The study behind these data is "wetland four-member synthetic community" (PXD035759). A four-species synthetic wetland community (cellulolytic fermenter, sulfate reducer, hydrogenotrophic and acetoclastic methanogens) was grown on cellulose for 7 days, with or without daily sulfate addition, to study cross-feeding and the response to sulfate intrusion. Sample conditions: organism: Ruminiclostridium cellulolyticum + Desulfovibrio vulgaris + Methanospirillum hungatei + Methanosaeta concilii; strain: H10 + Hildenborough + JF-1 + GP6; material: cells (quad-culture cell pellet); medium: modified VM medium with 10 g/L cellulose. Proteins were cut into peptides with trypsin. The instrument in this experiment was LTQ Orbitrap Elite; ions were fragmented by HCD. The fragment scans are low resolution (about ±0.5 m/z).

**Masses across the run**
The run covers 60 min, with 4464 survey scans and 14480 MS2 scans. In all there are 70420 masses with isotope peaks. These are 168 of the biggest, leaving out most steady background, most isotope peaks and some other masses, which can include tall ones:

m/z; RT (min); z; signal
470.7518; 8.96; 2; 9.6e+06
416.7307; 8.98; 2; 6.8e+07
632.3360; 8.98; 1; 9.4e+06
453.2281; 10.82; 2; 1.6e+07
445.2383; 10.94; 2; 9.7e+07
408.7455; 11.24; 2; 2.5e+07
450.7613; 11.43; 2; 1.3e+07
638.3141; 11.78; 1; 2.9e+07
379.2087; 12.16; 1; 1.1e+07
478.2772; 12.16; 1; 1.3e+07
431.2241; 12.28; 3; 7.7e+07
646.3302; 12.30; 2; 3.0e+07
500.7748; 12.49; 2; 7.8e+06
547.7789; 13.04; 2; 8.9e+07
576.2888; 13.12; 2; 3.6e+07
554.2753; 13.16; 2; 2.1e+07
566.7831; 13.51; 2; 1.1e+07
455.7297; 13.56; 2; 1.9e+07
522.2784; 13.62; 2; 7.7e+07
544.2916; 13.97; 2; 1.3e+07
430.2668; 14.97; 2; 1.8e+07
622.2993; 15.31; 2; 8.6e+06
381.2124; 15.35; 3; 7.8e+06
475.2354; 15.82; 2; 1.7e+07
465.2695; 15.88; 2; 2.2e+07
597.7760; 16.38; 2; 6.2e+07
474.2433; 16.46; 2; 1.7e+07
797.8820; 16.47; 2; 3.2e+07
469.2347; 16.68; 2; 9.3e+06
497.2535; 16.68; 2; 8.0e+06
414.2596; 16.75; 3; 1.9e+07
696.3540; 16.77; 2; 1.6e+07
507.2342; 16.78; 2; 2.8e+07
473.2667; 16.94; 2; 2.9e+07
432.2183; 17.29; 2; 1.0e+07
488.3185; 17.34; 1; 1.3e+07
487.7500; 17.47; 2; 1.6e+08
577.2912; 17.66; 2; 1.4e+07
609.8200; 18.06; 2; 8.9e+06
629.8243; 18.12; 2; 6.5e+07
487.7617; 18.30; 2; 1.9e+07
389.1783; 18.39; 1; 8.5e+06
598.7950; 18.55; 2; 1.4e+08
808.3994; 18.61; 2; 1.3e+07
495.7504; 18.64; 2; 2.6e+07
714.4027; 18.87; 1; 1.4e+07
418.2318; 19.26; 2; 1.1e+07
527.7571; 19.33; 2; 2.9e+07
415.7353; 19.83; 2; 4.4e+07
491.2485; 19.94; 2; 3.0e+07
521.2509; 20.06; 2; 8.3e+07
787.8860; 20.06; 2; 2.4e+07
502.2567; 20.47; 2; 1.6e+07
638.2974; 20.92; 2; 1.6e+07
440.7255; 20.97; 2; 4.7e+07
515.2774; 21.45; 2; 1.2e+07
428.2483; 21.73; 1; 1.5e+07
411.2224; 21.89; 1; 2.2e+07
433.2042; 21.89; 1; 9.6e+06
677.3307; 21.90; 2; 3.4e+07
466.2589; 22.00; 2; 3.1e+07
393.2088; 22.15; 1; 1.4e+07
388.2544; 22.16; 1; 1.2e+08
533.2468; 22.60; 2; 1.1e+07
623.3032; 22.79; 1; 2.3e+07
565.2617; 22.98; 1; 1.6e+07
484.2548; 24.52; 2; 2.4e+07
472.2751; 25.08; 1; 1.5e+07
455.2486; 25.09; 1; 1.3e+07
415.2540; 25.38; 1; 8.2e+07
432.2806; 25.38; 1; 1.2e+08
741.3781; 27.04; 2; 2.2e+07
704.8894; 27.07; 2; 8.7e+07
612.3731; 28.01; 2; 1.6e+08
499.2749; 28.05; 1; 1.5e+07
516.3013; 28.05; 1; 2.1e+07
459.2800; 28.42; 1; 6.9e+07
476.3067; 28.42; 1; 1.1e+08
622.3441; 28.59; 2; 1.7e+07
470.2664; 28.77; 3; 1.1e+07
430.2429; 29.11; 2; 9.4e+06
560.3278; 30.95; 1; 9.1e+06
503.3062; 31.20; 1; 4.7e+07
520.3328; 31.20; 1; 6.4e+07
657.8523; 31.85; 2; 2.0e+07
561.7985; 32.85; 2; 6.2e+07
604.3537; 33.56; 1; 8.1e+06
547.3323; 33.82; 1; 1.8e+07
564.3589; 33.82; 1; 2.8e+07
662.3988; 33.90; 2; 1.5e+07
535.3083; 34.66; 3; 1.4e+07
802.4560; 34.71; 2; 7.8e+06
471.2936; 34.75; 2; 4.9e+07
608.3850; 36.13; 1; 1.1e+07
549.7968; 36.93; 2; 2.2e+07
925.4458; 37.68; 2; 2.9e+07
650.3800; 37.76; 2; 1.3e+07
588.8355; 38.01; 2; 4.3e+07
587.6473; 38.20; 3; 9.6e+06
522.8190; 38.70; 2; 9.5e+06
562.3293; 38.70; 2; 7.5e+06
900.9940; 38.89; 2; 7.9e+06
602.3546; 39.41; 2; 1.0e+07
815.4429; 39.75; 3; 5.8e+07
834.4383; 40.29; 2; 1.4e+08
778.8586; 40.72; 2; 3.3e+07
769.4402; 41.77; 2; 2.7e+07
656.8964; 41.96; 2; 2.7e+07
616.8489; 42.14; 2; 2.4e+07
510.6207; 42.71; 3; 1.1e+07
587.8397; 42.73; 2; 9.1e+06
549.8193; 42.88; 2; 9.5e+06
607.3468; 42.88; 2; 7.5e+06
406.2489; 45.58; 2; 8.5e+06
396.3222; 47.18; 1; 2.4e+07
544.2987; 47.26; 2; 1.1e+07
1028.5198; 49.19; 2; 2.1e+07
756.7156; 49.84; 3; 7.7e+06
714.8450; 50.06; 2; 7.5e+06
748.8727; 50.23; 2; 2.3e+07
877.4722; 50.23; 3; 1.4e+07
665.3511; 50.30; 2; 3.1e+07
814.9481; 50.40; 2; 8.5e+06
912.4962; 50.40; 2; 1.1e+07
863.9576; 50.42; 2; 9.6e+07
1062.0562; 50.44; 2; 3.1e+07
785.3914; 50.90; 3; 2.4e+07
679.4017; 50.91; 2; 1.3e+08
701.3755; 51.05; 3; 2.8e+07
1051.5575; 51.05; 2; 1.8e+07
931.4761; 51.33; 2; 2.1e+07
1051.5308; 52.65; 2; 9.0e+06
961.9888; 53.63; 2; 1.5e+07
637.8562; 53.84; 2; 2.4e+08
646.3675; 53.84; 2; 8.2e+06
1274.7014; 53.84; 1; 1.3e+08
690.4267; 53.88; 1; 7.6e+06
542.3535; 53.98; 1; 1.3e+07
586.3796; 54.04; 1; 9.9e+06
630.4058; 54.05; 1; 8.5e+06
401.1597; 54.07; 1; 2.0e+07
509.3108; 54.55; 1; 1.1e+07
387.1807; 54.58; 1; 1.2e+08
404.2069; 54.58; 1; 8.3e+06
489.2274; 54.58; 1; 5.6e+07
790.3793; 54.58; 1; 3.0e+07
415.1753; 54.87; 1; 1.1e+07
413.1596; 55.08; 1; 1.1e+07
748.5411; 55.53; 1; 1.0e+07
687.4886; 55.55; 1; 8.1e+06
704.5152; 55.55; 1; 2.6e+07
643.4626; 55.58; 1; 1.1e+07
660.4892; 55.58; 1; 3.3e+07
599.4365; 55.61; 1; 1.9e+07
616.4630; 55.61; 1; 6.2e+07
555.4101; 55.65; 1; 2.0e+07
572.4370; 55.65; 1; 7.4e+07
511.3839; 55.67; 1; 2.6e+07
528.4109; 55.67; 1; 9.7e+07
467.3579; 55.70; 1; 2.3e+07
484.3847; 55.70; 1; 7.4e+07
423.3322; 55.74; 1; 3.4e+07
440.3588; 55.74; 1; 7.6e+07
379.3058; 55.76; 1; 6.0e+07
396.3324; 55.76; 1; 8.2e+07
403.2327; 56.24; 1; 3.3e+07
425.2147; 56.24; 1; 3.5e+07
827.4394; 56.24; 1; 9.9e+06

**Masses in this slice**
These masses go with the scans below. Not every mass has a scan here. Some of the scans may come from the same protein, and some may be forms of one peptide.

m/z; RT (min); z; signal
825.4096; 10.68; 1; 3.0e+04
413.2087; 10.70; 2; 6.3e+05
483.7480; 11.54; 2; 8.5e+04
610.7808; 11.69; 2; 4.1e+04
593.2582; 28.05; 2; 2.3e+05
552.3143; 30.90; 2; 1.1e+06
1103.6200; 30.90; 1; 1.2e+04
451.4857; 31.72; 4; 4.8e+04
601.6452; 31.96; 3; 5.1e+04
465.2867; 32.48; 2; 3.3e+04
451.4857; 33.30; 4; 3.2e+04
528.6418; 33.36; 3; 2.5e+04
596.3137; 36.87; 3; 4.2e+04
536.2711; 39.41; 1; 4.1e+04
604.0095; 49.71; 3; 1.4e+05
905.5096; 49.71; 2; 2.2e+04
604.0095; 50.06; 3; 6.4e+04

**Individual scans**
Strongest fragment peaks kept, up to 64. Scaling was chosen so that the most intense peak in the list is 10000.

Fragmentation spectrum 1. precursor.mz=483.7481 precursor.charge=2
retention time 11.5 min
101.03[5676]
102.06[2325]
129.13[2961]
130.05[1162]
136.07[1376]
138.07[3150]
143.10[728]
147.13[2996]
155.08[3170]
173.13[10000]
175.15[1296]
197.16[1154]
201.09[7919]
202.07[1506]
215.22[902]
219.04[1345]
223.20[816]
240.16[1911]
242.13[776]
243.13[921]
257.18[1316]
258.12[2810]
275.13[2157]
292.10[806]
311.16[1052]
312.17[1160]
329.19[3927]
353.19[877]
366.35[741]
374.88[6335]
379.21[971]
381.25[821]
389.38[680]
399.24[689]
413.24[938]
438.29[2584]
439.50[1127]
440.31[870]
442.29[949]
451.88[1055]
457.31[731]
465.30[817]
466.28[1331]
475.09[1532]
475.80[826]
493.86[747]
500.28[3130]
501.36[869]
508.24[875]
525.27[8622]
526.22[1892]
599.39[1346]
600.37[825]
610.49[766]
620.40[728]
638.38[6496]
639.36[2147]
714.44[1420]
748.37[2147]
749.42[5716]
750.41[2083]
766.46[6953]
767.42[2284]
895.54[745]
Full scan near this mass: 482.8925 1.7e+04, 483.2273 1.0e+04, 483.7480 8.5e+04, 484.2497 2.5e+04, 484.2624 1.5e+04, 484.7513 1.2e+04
ID: AEQLSYQK
Assignment confidence: 0.99
Source protein: dTTP/UTP pyrophosphatase (Ccel_2565, B8I6Q1)
Peaks accounted for:
* 173.13 = a2
* 525.27 = y4
* 201.09 = b2
* 766.46 = y6
* 638.38 = y5
* 749.42 = y6-NH3
* 329.19 = b3
* 147.13 = y1
* 129.13 = y1-H2O
* 258.12 = y2-NH3
* 438.29 = y3
* 767.42 = y6 13C
* 275.13 = y2
* 639.36 = y5 13C
* 750.41 = y6-NH3 13C
* 526.22 = y4 13C
* 136.07 = imm. Y
* 257.18 = y2-H2O
* 312.17 = b3-NH3
* 311.16 = b3-H2O
* 442.29 = b4
* 508.24 = y4-NH3
* 895.54 = y7
* 620.40 = y5-H2O

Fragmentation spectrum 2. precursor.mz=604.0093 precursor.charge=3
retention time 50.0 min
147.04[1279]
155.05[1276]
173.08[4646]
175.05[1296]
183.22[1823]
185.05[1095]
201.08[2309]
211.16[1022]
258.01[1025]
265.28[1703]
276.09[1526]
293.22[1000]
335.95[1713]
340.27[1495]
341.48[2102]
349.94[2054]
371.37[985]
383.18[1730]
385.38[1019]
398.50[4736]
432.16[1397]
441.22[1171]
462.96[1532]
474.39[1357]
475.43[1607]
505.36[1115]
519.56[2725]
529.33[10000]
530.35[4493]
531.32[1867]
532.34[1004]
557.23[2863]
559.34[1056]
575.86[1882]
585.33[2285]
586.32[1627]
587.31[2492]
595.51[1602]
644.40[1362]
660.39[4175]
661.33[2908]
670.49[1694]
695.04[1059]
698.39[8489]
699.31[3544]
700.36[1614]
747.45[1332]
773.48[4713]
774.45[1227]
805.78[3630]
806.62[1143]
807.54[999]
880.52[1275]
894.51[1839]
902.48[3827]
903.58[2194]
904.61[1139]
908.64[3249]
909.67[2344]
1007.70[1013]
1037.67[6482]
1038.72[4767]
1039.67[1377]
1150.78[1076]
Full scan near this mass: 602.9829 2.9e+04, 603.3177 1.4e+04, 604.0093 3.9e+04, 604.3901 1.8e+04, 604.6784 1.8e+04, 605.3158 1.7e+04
ID: TVLRDIPLEIMPGVEK
Assignment confidence: 0.99
Source protein: Phospho-2-dehydro-3-deoxyheptonate aldolase (Ccel_2880, B8I874)
Peaks accounted for:
* 529.33 = y5
* 698.39 = b6
* 1037.67 = b9
* 1038.72 = b9 13C
* 398.50 = b7²⁺
* 773.48 = y7
* 173.08 = a2
* 530.35 = y5 13C
* 660.39 = y6
* 902.48 = y8
* 805.78 = y14²⁺
* 699.31 = b6 13C
* 908.64 = b8
* 519.56 = b9²⁺
* 909.67 = b8 13C
* 201.08 = b2
* 585.33 = b5
* 903.58 = y8 13C
* 349.94 = b6²⁺
* 575.86 = b10²⁺
* 183.22 = b2-H2O
* 265.28 = y5²⁺
* 670.49 = a6
* 276.09 = y2
* 432.16 = y4
* 147.04 = y1
* 774.45 = y7 13C
* 1150.78 = b10
* 293.22 = b5²⁺

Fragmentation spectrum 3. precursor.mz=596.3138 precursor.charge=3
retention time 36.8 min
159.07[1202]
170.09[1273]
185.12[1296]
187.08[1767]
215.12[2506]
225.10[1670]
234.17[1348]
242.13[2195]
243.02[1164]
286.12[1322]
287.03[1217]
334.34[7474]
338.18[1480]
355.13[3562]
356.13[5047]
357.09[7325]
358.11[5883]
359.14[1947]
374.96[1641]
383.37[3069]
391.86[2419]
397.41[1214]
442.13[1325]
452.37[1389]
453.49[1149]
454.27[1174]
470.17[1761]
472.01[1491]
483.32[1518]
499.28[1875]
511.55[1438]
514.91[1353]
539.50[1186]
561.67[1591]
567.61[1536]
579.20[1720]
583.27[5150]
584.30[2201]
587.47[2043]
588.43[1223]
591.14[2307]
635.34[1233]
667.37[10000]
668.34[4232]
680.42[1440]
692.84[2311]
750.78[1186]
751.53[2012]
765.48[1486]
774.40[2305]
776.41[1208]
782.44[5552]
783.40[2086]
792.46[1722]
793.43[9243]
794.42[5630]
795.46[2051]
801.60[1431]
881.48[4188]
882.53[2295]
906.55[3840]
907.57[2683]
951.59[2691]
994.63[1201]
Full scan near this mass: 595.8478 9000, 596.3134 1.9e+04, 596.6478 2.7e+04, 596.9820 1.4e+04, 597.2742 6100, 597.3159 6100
ID: NMSHLPIIVDPSHAAGK
Assignment confidence: 0.99
Source protein: Phospho-2-dehydro-3-deoxyheptonate aldolase (Ccel_2880, B8I874)
Peaks accounted for:
* 667.37 = y7
* 793.43 = b7
* 334.34 = y7²⁺
* 794.42 = b7 13C
* 782.44 = y8
* 583.27 = b5
* 668.34 = y7 13C
* 881.48 = y9
* 906.55 = b8
* 907.57 = b8 13C
* 391.86 = y8²⁺
* 882.53 = y9 13C
* 584.30 = b5 13C
* 242.13 = y5²⁺
* 783.40 = y8 13C
* 470.17 = b4
* 792.46 = b15²⁺
* 483.32 = y5
* 765.48 = a7
* 680.42 = b6
* 397.41 = b7²⁺
* 776.41 = b7-NH3
* 994.63 = y10

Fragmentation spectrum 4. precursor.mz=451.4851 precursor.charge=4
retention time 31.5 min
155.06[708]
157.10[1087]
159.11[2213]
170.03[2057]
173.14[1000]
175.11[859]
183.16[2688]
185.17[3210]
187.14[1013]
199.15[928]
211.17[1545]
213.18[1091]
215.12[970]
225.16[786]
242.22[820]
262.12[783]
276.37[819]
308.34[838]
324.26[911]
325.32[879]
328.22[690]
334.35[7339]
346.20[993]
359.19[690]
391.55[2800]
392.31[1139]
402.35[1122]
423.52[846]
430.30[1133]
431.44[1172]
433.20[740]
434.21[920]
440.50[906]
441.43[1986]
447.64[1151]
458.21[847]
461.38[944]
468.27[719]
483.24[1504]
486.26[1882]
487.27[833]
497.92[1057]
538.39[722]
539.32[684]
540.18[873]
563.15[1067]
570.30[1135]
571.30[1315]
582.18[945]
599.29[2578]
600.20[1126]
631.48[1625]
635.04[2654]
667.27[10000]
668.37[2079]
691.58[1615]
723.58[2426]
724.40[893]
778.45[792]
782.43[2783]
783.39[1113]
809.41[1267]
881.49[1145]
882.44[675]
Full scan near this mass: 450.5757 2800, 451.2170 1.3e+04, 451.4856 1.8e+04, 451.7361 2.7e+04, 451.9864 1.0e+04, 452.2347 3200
Against scan 3, this peptide measures about 15.99 Da heavier. The peaks in common include scan 3's y5, y7, y7²⁺, y8 and y9. Shifted by that mass: that scan's b4 to 486.26, b5 to 599.29, b7 to 809.41.
ID: NM(+15.99)SHLPIIVDPSHAAGK
Assignment confidence: 0.99
Source protein: Phospho-2-dehydro-3-deoxyheptonate aldolase (Ccel_2880, B8I874)
Peaks accounted for:
* 667.27 = y7
* 334.35 = y7²⁺
* 782.43 = y8
* 599.29 = b5
* 668.37 = y7 13C
* 441.43 = y9²⁺
* 486.26 = b4
* 483.24 = y5
* 571.30 = a5
* 809.41 = b7
* 881.49 = y9
* 570.30 = y6
* 600.20 = b5 13C
* 783.39 = y8 13C
* 497.92 = y10²⁺
* 187.14 = y2-NH3
* 346.20 = y4
* 458.21 = a4
* 487.27 = b4 13C
* 262.12 = b2
* 468.27 = b4-H2O
* 328.22 = y4-H2O
* 882.44 = y9 13C

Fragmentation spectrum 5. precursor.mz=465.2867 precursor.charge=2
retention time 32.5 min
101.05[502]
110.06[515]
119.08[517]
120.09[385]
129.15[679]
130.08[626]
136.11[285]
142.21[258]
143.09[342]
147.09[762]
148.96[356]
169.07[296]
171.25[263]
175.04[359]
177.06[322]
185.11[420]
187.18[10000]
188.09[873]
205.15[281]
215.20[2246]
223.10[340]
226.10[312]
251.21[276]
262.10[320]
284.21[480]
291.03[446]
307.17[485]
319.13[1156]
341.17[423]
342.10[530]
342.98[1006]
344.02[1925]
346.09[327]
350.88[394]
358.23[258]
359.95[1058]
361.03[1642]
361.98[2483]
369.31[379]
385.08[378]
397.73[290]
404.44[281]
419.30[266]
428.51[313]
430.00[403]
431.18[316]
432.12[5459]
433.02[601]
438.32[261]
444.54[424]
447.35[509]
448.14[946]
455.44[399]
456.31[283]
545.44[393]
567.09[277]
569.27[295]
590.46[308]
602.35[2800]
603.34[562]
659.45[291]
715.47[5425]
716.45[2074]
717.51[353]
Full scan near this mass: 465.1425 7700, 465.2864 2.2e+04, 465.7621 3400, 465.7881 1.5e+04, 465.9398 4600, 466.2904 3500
ID: TIIGIIGDK
Assignment confidence: 0.99
Source protein: Phospho-2-dehydro-3-deoxyheptonate aldolase (Ccel_2880, B8I874)
Peaks accounted for:
* 187.18 = a2
* 432.12 = y4
* 715.47 = y7
* 602.35 = y6
* 215.20 = b2
* 716.45 = y7 13C
* 319.13 = y3
* 147.09 = y1
* 433.02 = y4 13C
* 603.34 = y6 13C
* 262.10 = y2

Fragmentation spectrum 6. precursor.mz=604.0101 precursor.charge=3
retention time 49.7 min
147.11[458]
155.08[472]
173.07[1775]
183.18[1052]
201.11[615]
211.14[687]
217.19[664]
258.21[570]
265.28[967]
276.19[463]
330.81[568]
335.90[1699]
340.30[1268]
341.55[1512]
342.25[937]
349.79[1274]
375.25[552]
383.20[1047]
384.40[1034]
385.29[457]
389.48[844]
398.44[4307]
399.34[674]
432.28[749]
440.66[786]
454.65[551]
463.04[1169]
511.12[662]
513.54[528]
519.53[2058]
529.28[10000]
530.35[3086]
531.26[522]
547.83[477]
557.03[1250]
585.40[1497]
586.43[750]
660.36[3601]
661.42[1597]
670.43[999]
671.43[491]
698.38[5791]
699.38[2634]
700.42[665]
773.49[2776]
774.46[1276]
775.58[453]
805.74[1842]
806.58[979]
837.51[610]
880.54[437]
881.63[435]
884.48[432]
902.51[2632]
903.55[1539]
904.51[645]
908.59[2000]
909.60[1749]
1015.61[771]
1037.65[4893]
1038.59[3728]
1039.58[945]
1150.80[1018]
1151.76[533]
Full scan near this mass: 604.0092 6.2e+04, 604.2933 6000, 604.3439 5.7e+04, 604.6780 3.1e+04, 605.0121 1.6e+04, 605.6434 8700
Same precursor as scan 2 and at about the same time. Recurring here: that scan's y2, y4, y5, y5²⁺, y6, y7, y8 and y14²⁺.
ID: TVLRDIPLEIMPGVEK
Assignment confidence: 0.99
Source protein: Phospho-2-dehydro-3-deoxyheptonate aldolase (Ccel_2880, B8I874)
Peaks accounted for:
* 529.28 = y5
* 698.38 = b6
* 1037.65 = b9
* 398.44 = b7²⁺
* 1038.59 = b9 13C
* 660.36 = y6
* 530.35 = y5 13C
* 773.49 = y7
* 699.38 = b6 13C
* 902.51 = y8
* 519.53 = b9²⁺
* 908.59 = b8
* 805.74 = y14²⁺
* 173.07 = a2
* 661.42 = y6 13C
* 903.55 = y8 13C
* 585.40 = b5
* 774.46 = y7 13C
* 349.79 = b6²⁺
* 557.03 = y10²⁺
* 183.18 = b2-H2O
* 1150.80 = b10
* 670.43 = a6
* 265.28 = y5²⁺
* 1015.61 = y9
* 586.43 = b5 13C
* 432.28 = y4
* 201.11 = b2
* 258.21 = y2-H2O
* 330.81 = y6²⁺
* 375.25 = y3
* 1151.76 = b10 13C
* 547.83 = y10-H2O²⁺
* 276.19 = y2
* 147.11 = y1
* 884.48 = y8-H2O

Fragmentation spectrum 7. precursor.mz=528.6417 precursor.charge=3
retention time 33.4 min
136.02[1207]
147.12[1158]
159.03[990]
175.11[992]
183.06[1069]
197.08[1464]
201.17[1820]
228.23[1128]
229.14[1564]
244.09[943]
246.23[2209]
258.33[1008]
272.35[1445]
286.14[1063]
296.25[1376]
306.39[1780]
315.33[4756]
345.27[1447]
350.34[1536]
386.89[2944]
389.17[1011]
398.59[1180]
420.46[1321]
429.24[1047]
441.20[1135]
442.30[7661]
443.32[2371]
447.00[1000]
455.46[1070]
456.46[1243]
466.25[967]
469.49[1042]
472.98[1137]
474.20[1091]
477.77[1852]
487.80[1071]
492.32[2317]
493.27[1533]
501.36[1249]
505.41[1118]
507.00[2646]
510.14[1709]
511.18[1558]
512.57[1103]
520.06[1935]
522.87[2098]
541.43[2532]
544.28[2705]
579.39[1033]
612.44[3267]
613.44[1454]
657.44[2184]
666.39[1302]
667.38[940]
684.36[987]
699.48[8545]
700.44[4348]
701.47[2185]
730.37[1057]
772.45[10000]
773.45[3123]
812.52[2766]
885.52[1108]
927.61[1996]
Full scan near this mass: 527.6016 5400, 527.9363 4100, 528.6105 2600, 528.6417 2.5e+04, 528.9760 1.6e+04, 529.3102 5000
ID: ATRNTLDLSAVPVVK
Assignment confidence: 0.99
Source protein: Phospho-2-dehydro-3-deoxyheptonate aldolase (Ccel_2880, B8I874)
Peaks accounted for:
* 772.45 = b7
* 699.48 = y7
* 442.30 = y4
* 700.44 = y7 13C
* 612.44 = y6
* 773.45 = b7 13C
* 386.89 = b7²⁺
* 812.52 = y8
* 544.28 = b5
* 541.43 = y5
* 246.23 = y2
* 657.44 = b6
* 927.61 = y9
* 350.34 = y7²⁺
* 613.44 = y6 13C
* 345.27 = y3
* 147.12 = y1
* 228.23 = y2-H2O
* 885.52 = b8

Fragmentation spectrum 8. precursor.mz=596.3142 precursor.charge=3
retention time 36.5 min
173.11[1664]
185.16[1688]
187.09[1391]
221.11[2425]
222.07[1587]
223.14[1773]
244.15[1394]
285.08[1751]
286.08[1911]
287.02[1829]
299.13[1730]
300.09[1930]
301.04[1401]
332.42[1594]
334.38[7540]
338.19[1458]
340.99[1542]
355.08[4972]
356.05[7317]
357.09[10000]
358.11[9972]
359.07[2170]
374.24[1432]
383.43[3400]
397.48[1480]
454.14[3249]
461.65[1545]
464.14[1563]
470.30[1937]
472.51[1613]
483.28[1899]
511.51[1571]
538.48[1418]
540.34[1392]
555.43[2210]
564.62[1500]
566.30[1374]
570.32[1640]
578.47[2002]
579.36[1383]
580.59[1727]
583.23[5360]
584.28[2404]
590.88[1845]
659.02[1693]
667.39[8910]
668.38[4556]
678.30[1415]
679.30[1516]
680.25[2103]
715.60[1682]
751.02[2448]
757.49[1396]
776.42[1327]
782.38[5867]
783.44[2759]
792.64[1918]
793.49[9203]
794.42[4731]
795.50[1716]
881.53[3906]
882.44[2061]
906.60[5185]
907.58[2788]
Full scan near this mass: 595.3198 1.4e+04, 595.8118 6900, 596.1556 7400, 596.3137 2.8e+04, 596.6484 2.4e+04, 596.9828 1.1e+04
Same precursor as scan 3 and at about the same time. The peaks in common include scan 3's b7²⁺, b8, b15²⁺, y5, y7, y7²⁺, y8 and y9.
ID: NMSHLPIIVDPSHAAGK
Assignment confidence: 0.99
Source protein: Phospho-2-dehydro-3-deoxyheptonate aldolase (Ccel_2880, B8I874)
Peaks accounted for:
* 793.49 = b7
* 667.39 = y7
* 334.38 = y7²⁺
* 782.38 = y8
* 583.23 = b5
* 906.60 = b8
* 794.42 = b7 13C
* 668.38 = y7 13C
* 881.53 = y9
* 454.14 = b8²⁺
* 907.58 = b8 13C
* 783.44 = y8 13C
* 584.28 = b5 13C
* 680.25 = b6
* 882.44 = y9 13C
* 470.30 = b4
* 792.64 = b15²⁺
* 483.28 = y5
* 570.32 = y6
* 340.99 = b6²⁺
* 397.48 = b7²⁺
* 566.30 = b5-NH3
* 776.42 = b7-NH3

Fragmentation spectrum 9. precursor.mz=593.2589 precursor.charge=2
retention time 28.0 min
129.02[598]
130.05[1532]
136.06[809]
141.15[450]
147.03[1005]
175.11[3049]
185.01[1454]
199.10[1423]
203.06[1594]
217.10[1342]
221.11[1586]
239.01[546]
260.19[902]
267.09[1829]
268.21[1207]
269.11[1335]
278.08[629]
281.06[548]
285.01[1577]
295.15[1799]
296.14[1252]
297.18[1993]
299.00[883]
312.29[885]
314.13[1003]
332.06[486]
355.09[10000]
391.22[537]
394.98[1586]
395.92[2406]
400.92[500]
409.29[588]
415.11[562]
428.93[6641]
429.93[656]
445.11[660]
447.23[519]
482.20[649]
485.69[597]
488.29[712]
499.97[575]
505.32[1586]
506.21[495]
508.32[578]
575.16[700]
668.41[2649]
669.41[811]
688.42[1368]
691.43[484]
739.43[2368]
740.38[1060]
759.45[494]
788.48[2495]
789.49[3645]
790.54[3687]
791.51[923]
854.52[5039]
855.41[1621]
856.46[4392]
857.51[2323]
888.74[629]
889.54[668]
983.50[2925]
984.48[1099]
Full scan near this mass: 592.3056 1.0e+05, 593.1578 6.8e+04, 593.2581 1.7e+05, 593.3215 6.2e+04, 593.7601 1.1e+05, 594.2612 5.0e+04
ID: DSEDAYNMLK
Assignment confidence: 0.99
Source protein: dTTP/UTP pyrophosphatase (Ccel_2565, B8I6Q1)
Peaks accounted for:
* 854.52 = y7
* 175.11 = a2
* 983.50 = y8
* 668.41 = y5
* 739.43 = y6
* 855.41 = y7 13C
* 203.06 = b2
* 505.32 = y4
* 130.05 = y1-NH3
* 185.01 = b2-H2O
* 984.48 = y8 13C
* 740.38 = y6 13C
* 147.03 = y1
* 314.13 = b3-H2O
* 260.19 = y2
* 669.41 = y5 13C
* 136.06 = imm. Y
* 488.29 = y4-NH3
* 391.22 = y3
* 447.23 = b4
* 506.21 = y4 13C
* 332.06 = b3

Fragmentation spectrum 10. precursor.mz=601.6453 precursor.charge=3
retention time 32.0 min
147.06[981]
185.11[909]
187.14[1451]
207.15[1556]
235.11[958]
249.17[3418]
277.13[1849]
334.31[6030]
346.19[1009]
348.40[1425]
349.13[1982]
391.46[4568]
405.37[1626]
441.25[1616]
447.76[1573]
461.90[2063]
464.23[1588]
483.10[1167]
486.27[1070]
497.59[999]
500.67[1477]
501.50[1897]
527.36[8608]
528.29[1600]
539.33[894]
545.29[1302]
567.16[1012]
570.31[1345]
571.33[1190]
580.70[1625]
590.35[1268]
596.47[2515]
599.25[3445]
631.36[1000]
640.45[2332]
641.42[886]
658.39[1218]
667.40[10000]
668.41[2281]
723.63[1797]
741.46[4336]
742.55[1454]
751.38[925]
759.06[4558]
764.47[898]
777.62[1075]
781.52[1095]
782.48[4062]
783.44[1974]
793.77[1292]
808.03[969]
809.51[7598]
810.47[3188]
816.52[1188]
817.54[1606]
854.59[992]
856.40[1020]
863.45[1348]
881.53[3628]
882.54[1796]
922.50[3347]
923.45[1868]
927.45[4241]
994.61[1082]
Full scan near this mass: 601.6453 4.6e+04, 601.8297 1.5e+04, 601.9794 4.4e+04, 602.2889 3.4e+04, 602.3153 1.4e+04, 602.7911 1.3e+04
The same neutral mass as scan 4, at another charge and at about the same time. The peaks in common include that scan's b7, y4, y6, y7, y7²⁺, y8, y9 and y9²⁺.
ID: NM(+15.99)SHLPIIVDPSHAAGK
Assignment confidence: 0.99
Source protein: Phospho-2-dehydro-3-deoxyheptonate aldolase (Ccel_2880, B8I874)
Peaks accounted for:
* 667.40 = y7
* 809.51 = b7
* 334.31 = y7²⁺
* 391.46 = y8²⁺
* 782.48 = y8
* 881.53 = y9
* 599.25 = b5
* 922.50 = b8
* 810.47 = b7 13C
* 668.41 = y7 13C
* 461.90 = b8²⁺
* 349.13 = b3
* 783.44 = y8 13C
* 923.45 = b8 13C
* 882.54 = y9 13C
* 405.37 = b7²⁺
* 441.25 = y9²⁺
* 187.14 = y2-NH3
* 570.31 = y6
* 994.61 = y10
* 486.27 = b4
* 346.19 = y4
* 147.06 = y1

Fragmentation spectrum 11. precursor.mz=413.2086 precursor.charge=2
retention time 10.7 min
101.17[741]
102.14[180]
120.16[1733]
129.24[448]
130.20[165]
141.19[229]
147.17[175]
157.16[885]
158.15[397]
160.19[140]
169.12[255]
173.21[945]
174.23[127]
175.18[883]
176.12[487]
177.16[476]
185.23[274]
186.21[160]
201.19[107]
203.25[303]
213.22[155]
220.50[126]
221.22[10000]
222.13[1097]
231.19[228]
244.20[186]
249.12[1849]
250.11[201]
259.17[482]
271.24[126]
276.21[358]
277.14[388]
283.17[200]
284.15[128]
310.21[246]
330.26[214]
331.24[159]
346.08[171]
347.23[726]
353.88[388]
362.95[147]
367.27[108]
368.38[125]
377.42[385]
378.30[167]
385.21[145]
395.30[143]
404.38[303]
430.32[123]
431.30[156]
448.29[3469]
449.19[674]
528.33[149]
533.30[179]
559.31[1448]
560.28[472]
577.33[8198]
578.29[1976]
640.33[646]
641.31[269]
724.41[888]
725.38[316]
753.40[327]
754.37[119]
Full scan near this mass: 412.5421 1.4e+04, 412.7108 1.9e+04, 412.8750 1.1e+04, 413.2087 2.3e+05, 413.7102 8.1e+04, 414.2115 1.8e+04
ID: TFETATR
Assignment confidence: 0.99
Source protein: Phospho-2-dehydro-3-deoxyheptonate aldolase (Ccel_2880, B8I874)
Peaks accounted for:
* 221.22 = a2
* 577.33 = y5
* 448.29 = y4
* 578.29 = y5 13C
* 249.12 = b2
* 120.16 = imm. F
* 559.31 = y5-H2O
* 724.41 = y6
* 157.16 = y1-H2O
* 175.18 = y1
* 347.23 = y3
* 449.19 = y4 13C
* 259.17 = y2-NH3
* 276.21 = y2
* 725.38 = y6 13C
* 404.38 = parent-H2O²⁺
* 231.19 = b2-H2O
* 330.26 = y3-NH3

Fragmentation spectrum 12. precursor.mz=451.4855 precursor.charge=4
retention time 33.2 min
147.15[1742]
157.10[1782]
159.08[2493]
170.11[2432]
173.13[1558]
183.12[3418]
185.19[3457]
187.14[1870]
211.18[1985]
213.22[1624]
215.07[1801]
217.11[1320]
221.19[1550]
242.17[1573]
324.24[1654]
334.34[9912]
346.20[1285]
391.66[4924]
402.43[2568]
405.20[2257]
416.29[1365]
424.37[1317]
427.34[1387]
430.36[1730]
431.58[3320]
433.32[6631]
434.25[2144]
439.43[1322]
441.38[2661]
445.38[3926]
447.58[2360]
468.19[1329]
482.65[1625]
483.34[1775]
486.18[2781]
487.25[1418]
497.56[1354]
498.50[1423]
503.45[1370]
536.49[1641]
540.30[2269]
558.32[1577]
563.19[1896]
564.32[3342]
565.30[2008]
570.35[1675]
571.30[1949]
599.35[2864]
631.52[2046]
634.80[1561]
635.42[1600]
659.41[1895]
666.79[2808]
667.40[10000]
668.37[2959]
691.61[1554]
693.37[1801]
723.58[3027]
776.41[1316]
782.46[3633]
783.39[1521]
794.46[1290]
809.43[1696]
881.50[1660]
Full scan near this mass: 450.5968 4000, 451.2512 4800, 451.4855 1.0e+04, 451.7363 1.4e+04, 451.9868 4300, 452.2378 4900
Same neutral mass as scan 10, in a different charge state. Shared peaks include that scan's y4, y6, y7, y7²⁺, y8, y8²⁺, y9 and y9²⁺.
ID: NM(+15.99)SHLPIIVDPSHAAGK
Assignment confidence: 0.98
Source protein: Phospho-2-dehydro-3-deoxyheptonate aldolase (Ccel_2880, B8I874)
Peaks accounted for:
* 667.40 = y7
* 334.34 = y7²⁺
* 391.66 = y8²⁺
* 782.46 = y8
* 668.37 = y7 13C
* 599.35 = b5
* 486.18 = b4
* 441.38 = y9²⁺
* 659.41 = y13²⁺
* 187.14 = y2-NH3
* 483.34 = y5
* 147.15 = y1
* 809.43 = b7
* 570.35 = y6
* 881.50 = y9
* 783.39 = y8 13C
* 468.19 = b4-H2O
* 346.20 = y4

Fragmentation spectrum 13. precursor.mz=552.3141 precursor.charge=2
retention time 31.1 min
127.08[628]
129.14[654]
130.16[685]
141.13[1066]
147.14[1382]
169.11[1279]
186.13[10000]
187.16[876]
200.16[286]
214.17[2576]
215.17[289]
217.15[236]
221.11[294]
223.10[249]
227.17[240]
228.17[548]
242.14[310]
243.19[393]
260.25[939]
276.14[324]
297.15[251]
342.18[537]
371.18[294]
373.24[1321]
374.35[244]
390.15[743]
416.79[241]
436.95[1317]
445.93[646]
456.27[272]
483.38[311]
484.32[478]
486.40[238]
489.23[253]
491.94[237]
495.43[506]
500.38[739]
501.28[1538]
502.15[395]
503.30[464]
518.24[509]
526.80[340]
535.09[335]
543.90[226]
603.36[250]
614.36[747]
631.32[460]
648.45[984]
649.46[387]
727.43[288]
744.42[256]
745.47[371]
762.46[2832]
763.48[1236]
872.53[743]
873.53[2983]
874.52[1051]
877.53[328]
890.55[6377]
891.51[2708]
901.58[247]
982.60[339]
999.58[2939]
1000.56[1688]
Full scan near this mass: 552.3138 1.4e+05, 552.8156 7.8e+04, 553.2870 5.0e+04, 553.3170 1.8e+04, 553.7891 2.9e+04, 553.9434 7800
ID: NVQNFQLLK
Assignment confidence: 0.99
Source protein: Phospho-2-dehydro-3-deoxyheptonate aldolase (Ccel_2880, B8I874)
Peaks accounted for:
* 186.13 = a2
* 890.55 = y7
* 873.53 = y7-NH3
* 762.46 = y6
* 891.51 = y7 13C
* 214.17 = b2
* 501.28 = y4
* 147.14 = y1
* 373.24 = y3
* 763.48 = y6 13C
* 874.52 = y7-NH3 13C
* 648.45 = y5
* 260.25 = y2
* 872.53 = y7-H2O
* 130.16 = y1-NH3
* 129.14 = y1-H2O
* 445.93 = y7²⁺
* 342.18 = b3
* 495.43 = y8²⁺
* 484.32 = y4-NH3
* 631.32 = y5-NH3
* 502.15 = y4 13C
* 243.19 = y2-NH3
* 649.46 = y5 13C
* 745.47 = y6-NH3
* 483.38 = y4-H2O
* 456.27 = b4
* 744.42 = y6-H2O
* 603.36 = b5
* 374.35 = y3 13C

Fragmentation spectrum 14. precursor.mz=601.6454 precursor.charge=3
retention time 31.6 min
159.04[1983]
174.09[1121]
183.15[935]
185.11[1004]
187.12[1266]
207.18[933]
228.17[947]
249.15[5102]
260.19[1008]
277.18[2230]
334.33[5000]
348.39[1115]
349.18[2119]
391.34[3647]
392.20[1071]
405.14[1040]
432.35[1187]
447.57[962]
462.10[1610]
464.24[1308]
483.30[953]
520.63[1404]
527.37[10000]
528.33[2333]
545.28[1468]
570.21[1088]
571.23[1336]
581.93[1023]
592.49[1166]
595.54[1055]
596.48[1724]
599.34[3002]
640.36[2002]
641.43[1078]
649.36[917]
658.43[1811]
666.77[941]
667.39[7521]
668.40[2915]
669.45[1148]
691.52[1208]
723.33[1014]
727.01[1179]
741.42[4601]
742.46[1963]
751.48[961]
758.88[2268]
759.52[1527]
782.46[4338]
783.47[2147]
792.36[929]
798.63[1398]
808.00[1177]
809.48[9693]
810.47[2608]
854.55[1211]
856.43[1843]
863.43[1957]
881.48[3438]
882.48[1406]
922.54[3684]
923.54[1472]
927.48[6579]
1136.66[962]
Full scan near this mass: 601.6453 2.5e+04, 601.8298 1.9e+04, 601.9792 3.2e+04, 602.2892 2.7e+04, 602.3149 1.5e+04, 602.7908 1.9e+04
Same precursor as scan 10 and at about the same time. Recurring here: that scan's b7, b8, b8²⁺, y6, y7, y7²⁺, y8 and y9.
ID: NM(+15.99)SHLPIIVDPSHAAGK
Assignment confidence: 0.99
Source protein: Phospho-2-dehydro-3-deoxyheptonate aldolase (Ccel_2880, B8I874)
Peaks accounted for:
* 809.48 = b7
* 667.39 = y7
* 334.33 = y7²⁺
* 782.46 = y8
* 922.54 = b8
* 881.48 = y9
* 599.34 = b5
* 810.47 = b7 13C
* 783.47 = y8 13C
* 349.18 = b3
* 462.10 = b8²⁺
* 923.54 = b8 13C
* 882.48 = y9 13C
* 187.12 = y2-NH3
* 570.21 = y6
* 1136.66 = b10
* 483.30 = y5
* 649.36 = y7-H2O

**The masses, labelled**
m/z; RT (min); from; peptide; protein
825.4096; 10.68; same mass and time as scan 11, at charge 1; TFETATR; Phospho-2-dehydro-3-deoxyheptonate aldolase (B8I874)
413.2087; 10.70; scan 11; TFETATR; Phospho-2-dehydro-3-deoxyheptonate aldolase (B8I874)
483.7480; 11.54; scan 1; AEQLSYQK; Ccel_2565
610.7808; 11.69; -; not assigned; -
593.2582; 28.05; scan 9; DSEDAYNMLK; Ccel_2565
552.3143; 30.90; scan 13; NVQNFQLLK; Phospho-2-dehydro-3-deoxyheptonate aldolase (B8I874)
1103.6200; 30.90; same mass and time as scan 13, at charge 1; NVQNFQLLK; Phospho-2-dehydro-3-deoxyheptonate aldolase (B8I874)
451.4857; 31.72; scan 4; NM(+15.99)SHLPIIVDPSHAAGK; Phospho-2-dehydro-3-deoxyheptonate aldolase (B8I874)
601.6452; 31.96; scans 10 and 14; NM(+15.99)SHLPIIVDPSHAAGK; Phospho-2-dehydro-3-deoxyheptonate aldolase (B8I874)
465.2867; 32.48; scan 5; TIIGIIGDK; Phospho-2-dehydro-3-deoxyheptonate aldolase (B8I874)
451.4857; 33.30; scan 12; NM(+15.99)SHLPIIVDPSHAAGK; Phospho-2-dehydro-3-deoxyheptonate aldolase (B8I874)
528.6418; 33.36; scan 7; ATRNTLDLSAVPVVK; Phospho-2-dehydro-3-deoxyheptonate aldolase (B8I874)
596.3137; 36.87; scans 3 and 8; NMSHLPIIVDPSHAAGK; Phospho-2-dehydro-3-deoxyheptonate aldolase (B8I874)
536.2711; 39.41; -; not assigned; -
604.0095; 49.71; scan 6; TVLRDIPLEIMPGVEK; Phospho-2-dehydro-3-deoxyheptonate aldolase (B8I874)
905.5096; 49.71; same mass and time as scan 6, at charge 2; TVLRDIPLEIMPGVEK; Phospho-2-dehydro-3-deoxyheptonate aldolase (B8I874)
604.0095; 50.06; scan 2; TVLRDIPLEIMPGVEK; Phospho-2-dehydro-3-deoxyheptonate aldolase (B8I874)

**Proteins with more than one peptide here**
- Scans 1 and 9: 2 peptides of dTTP/UTP pyrophosphatase (Ccel_2565, B8I6Q1). These scans cover residues 46-53 and 85-94 of its 193 residues.
- Scans 2, 3, 4, 5, 6, 7, 8, 10, 11, 12, 13 and 14: 6 peptides of Phospho-2-dehydro-3-deoxyheptonate aldolase (Ccel_2880, B8I874). These scans cover residues 37-61, 187-195 and 241-276 of its 341 residues.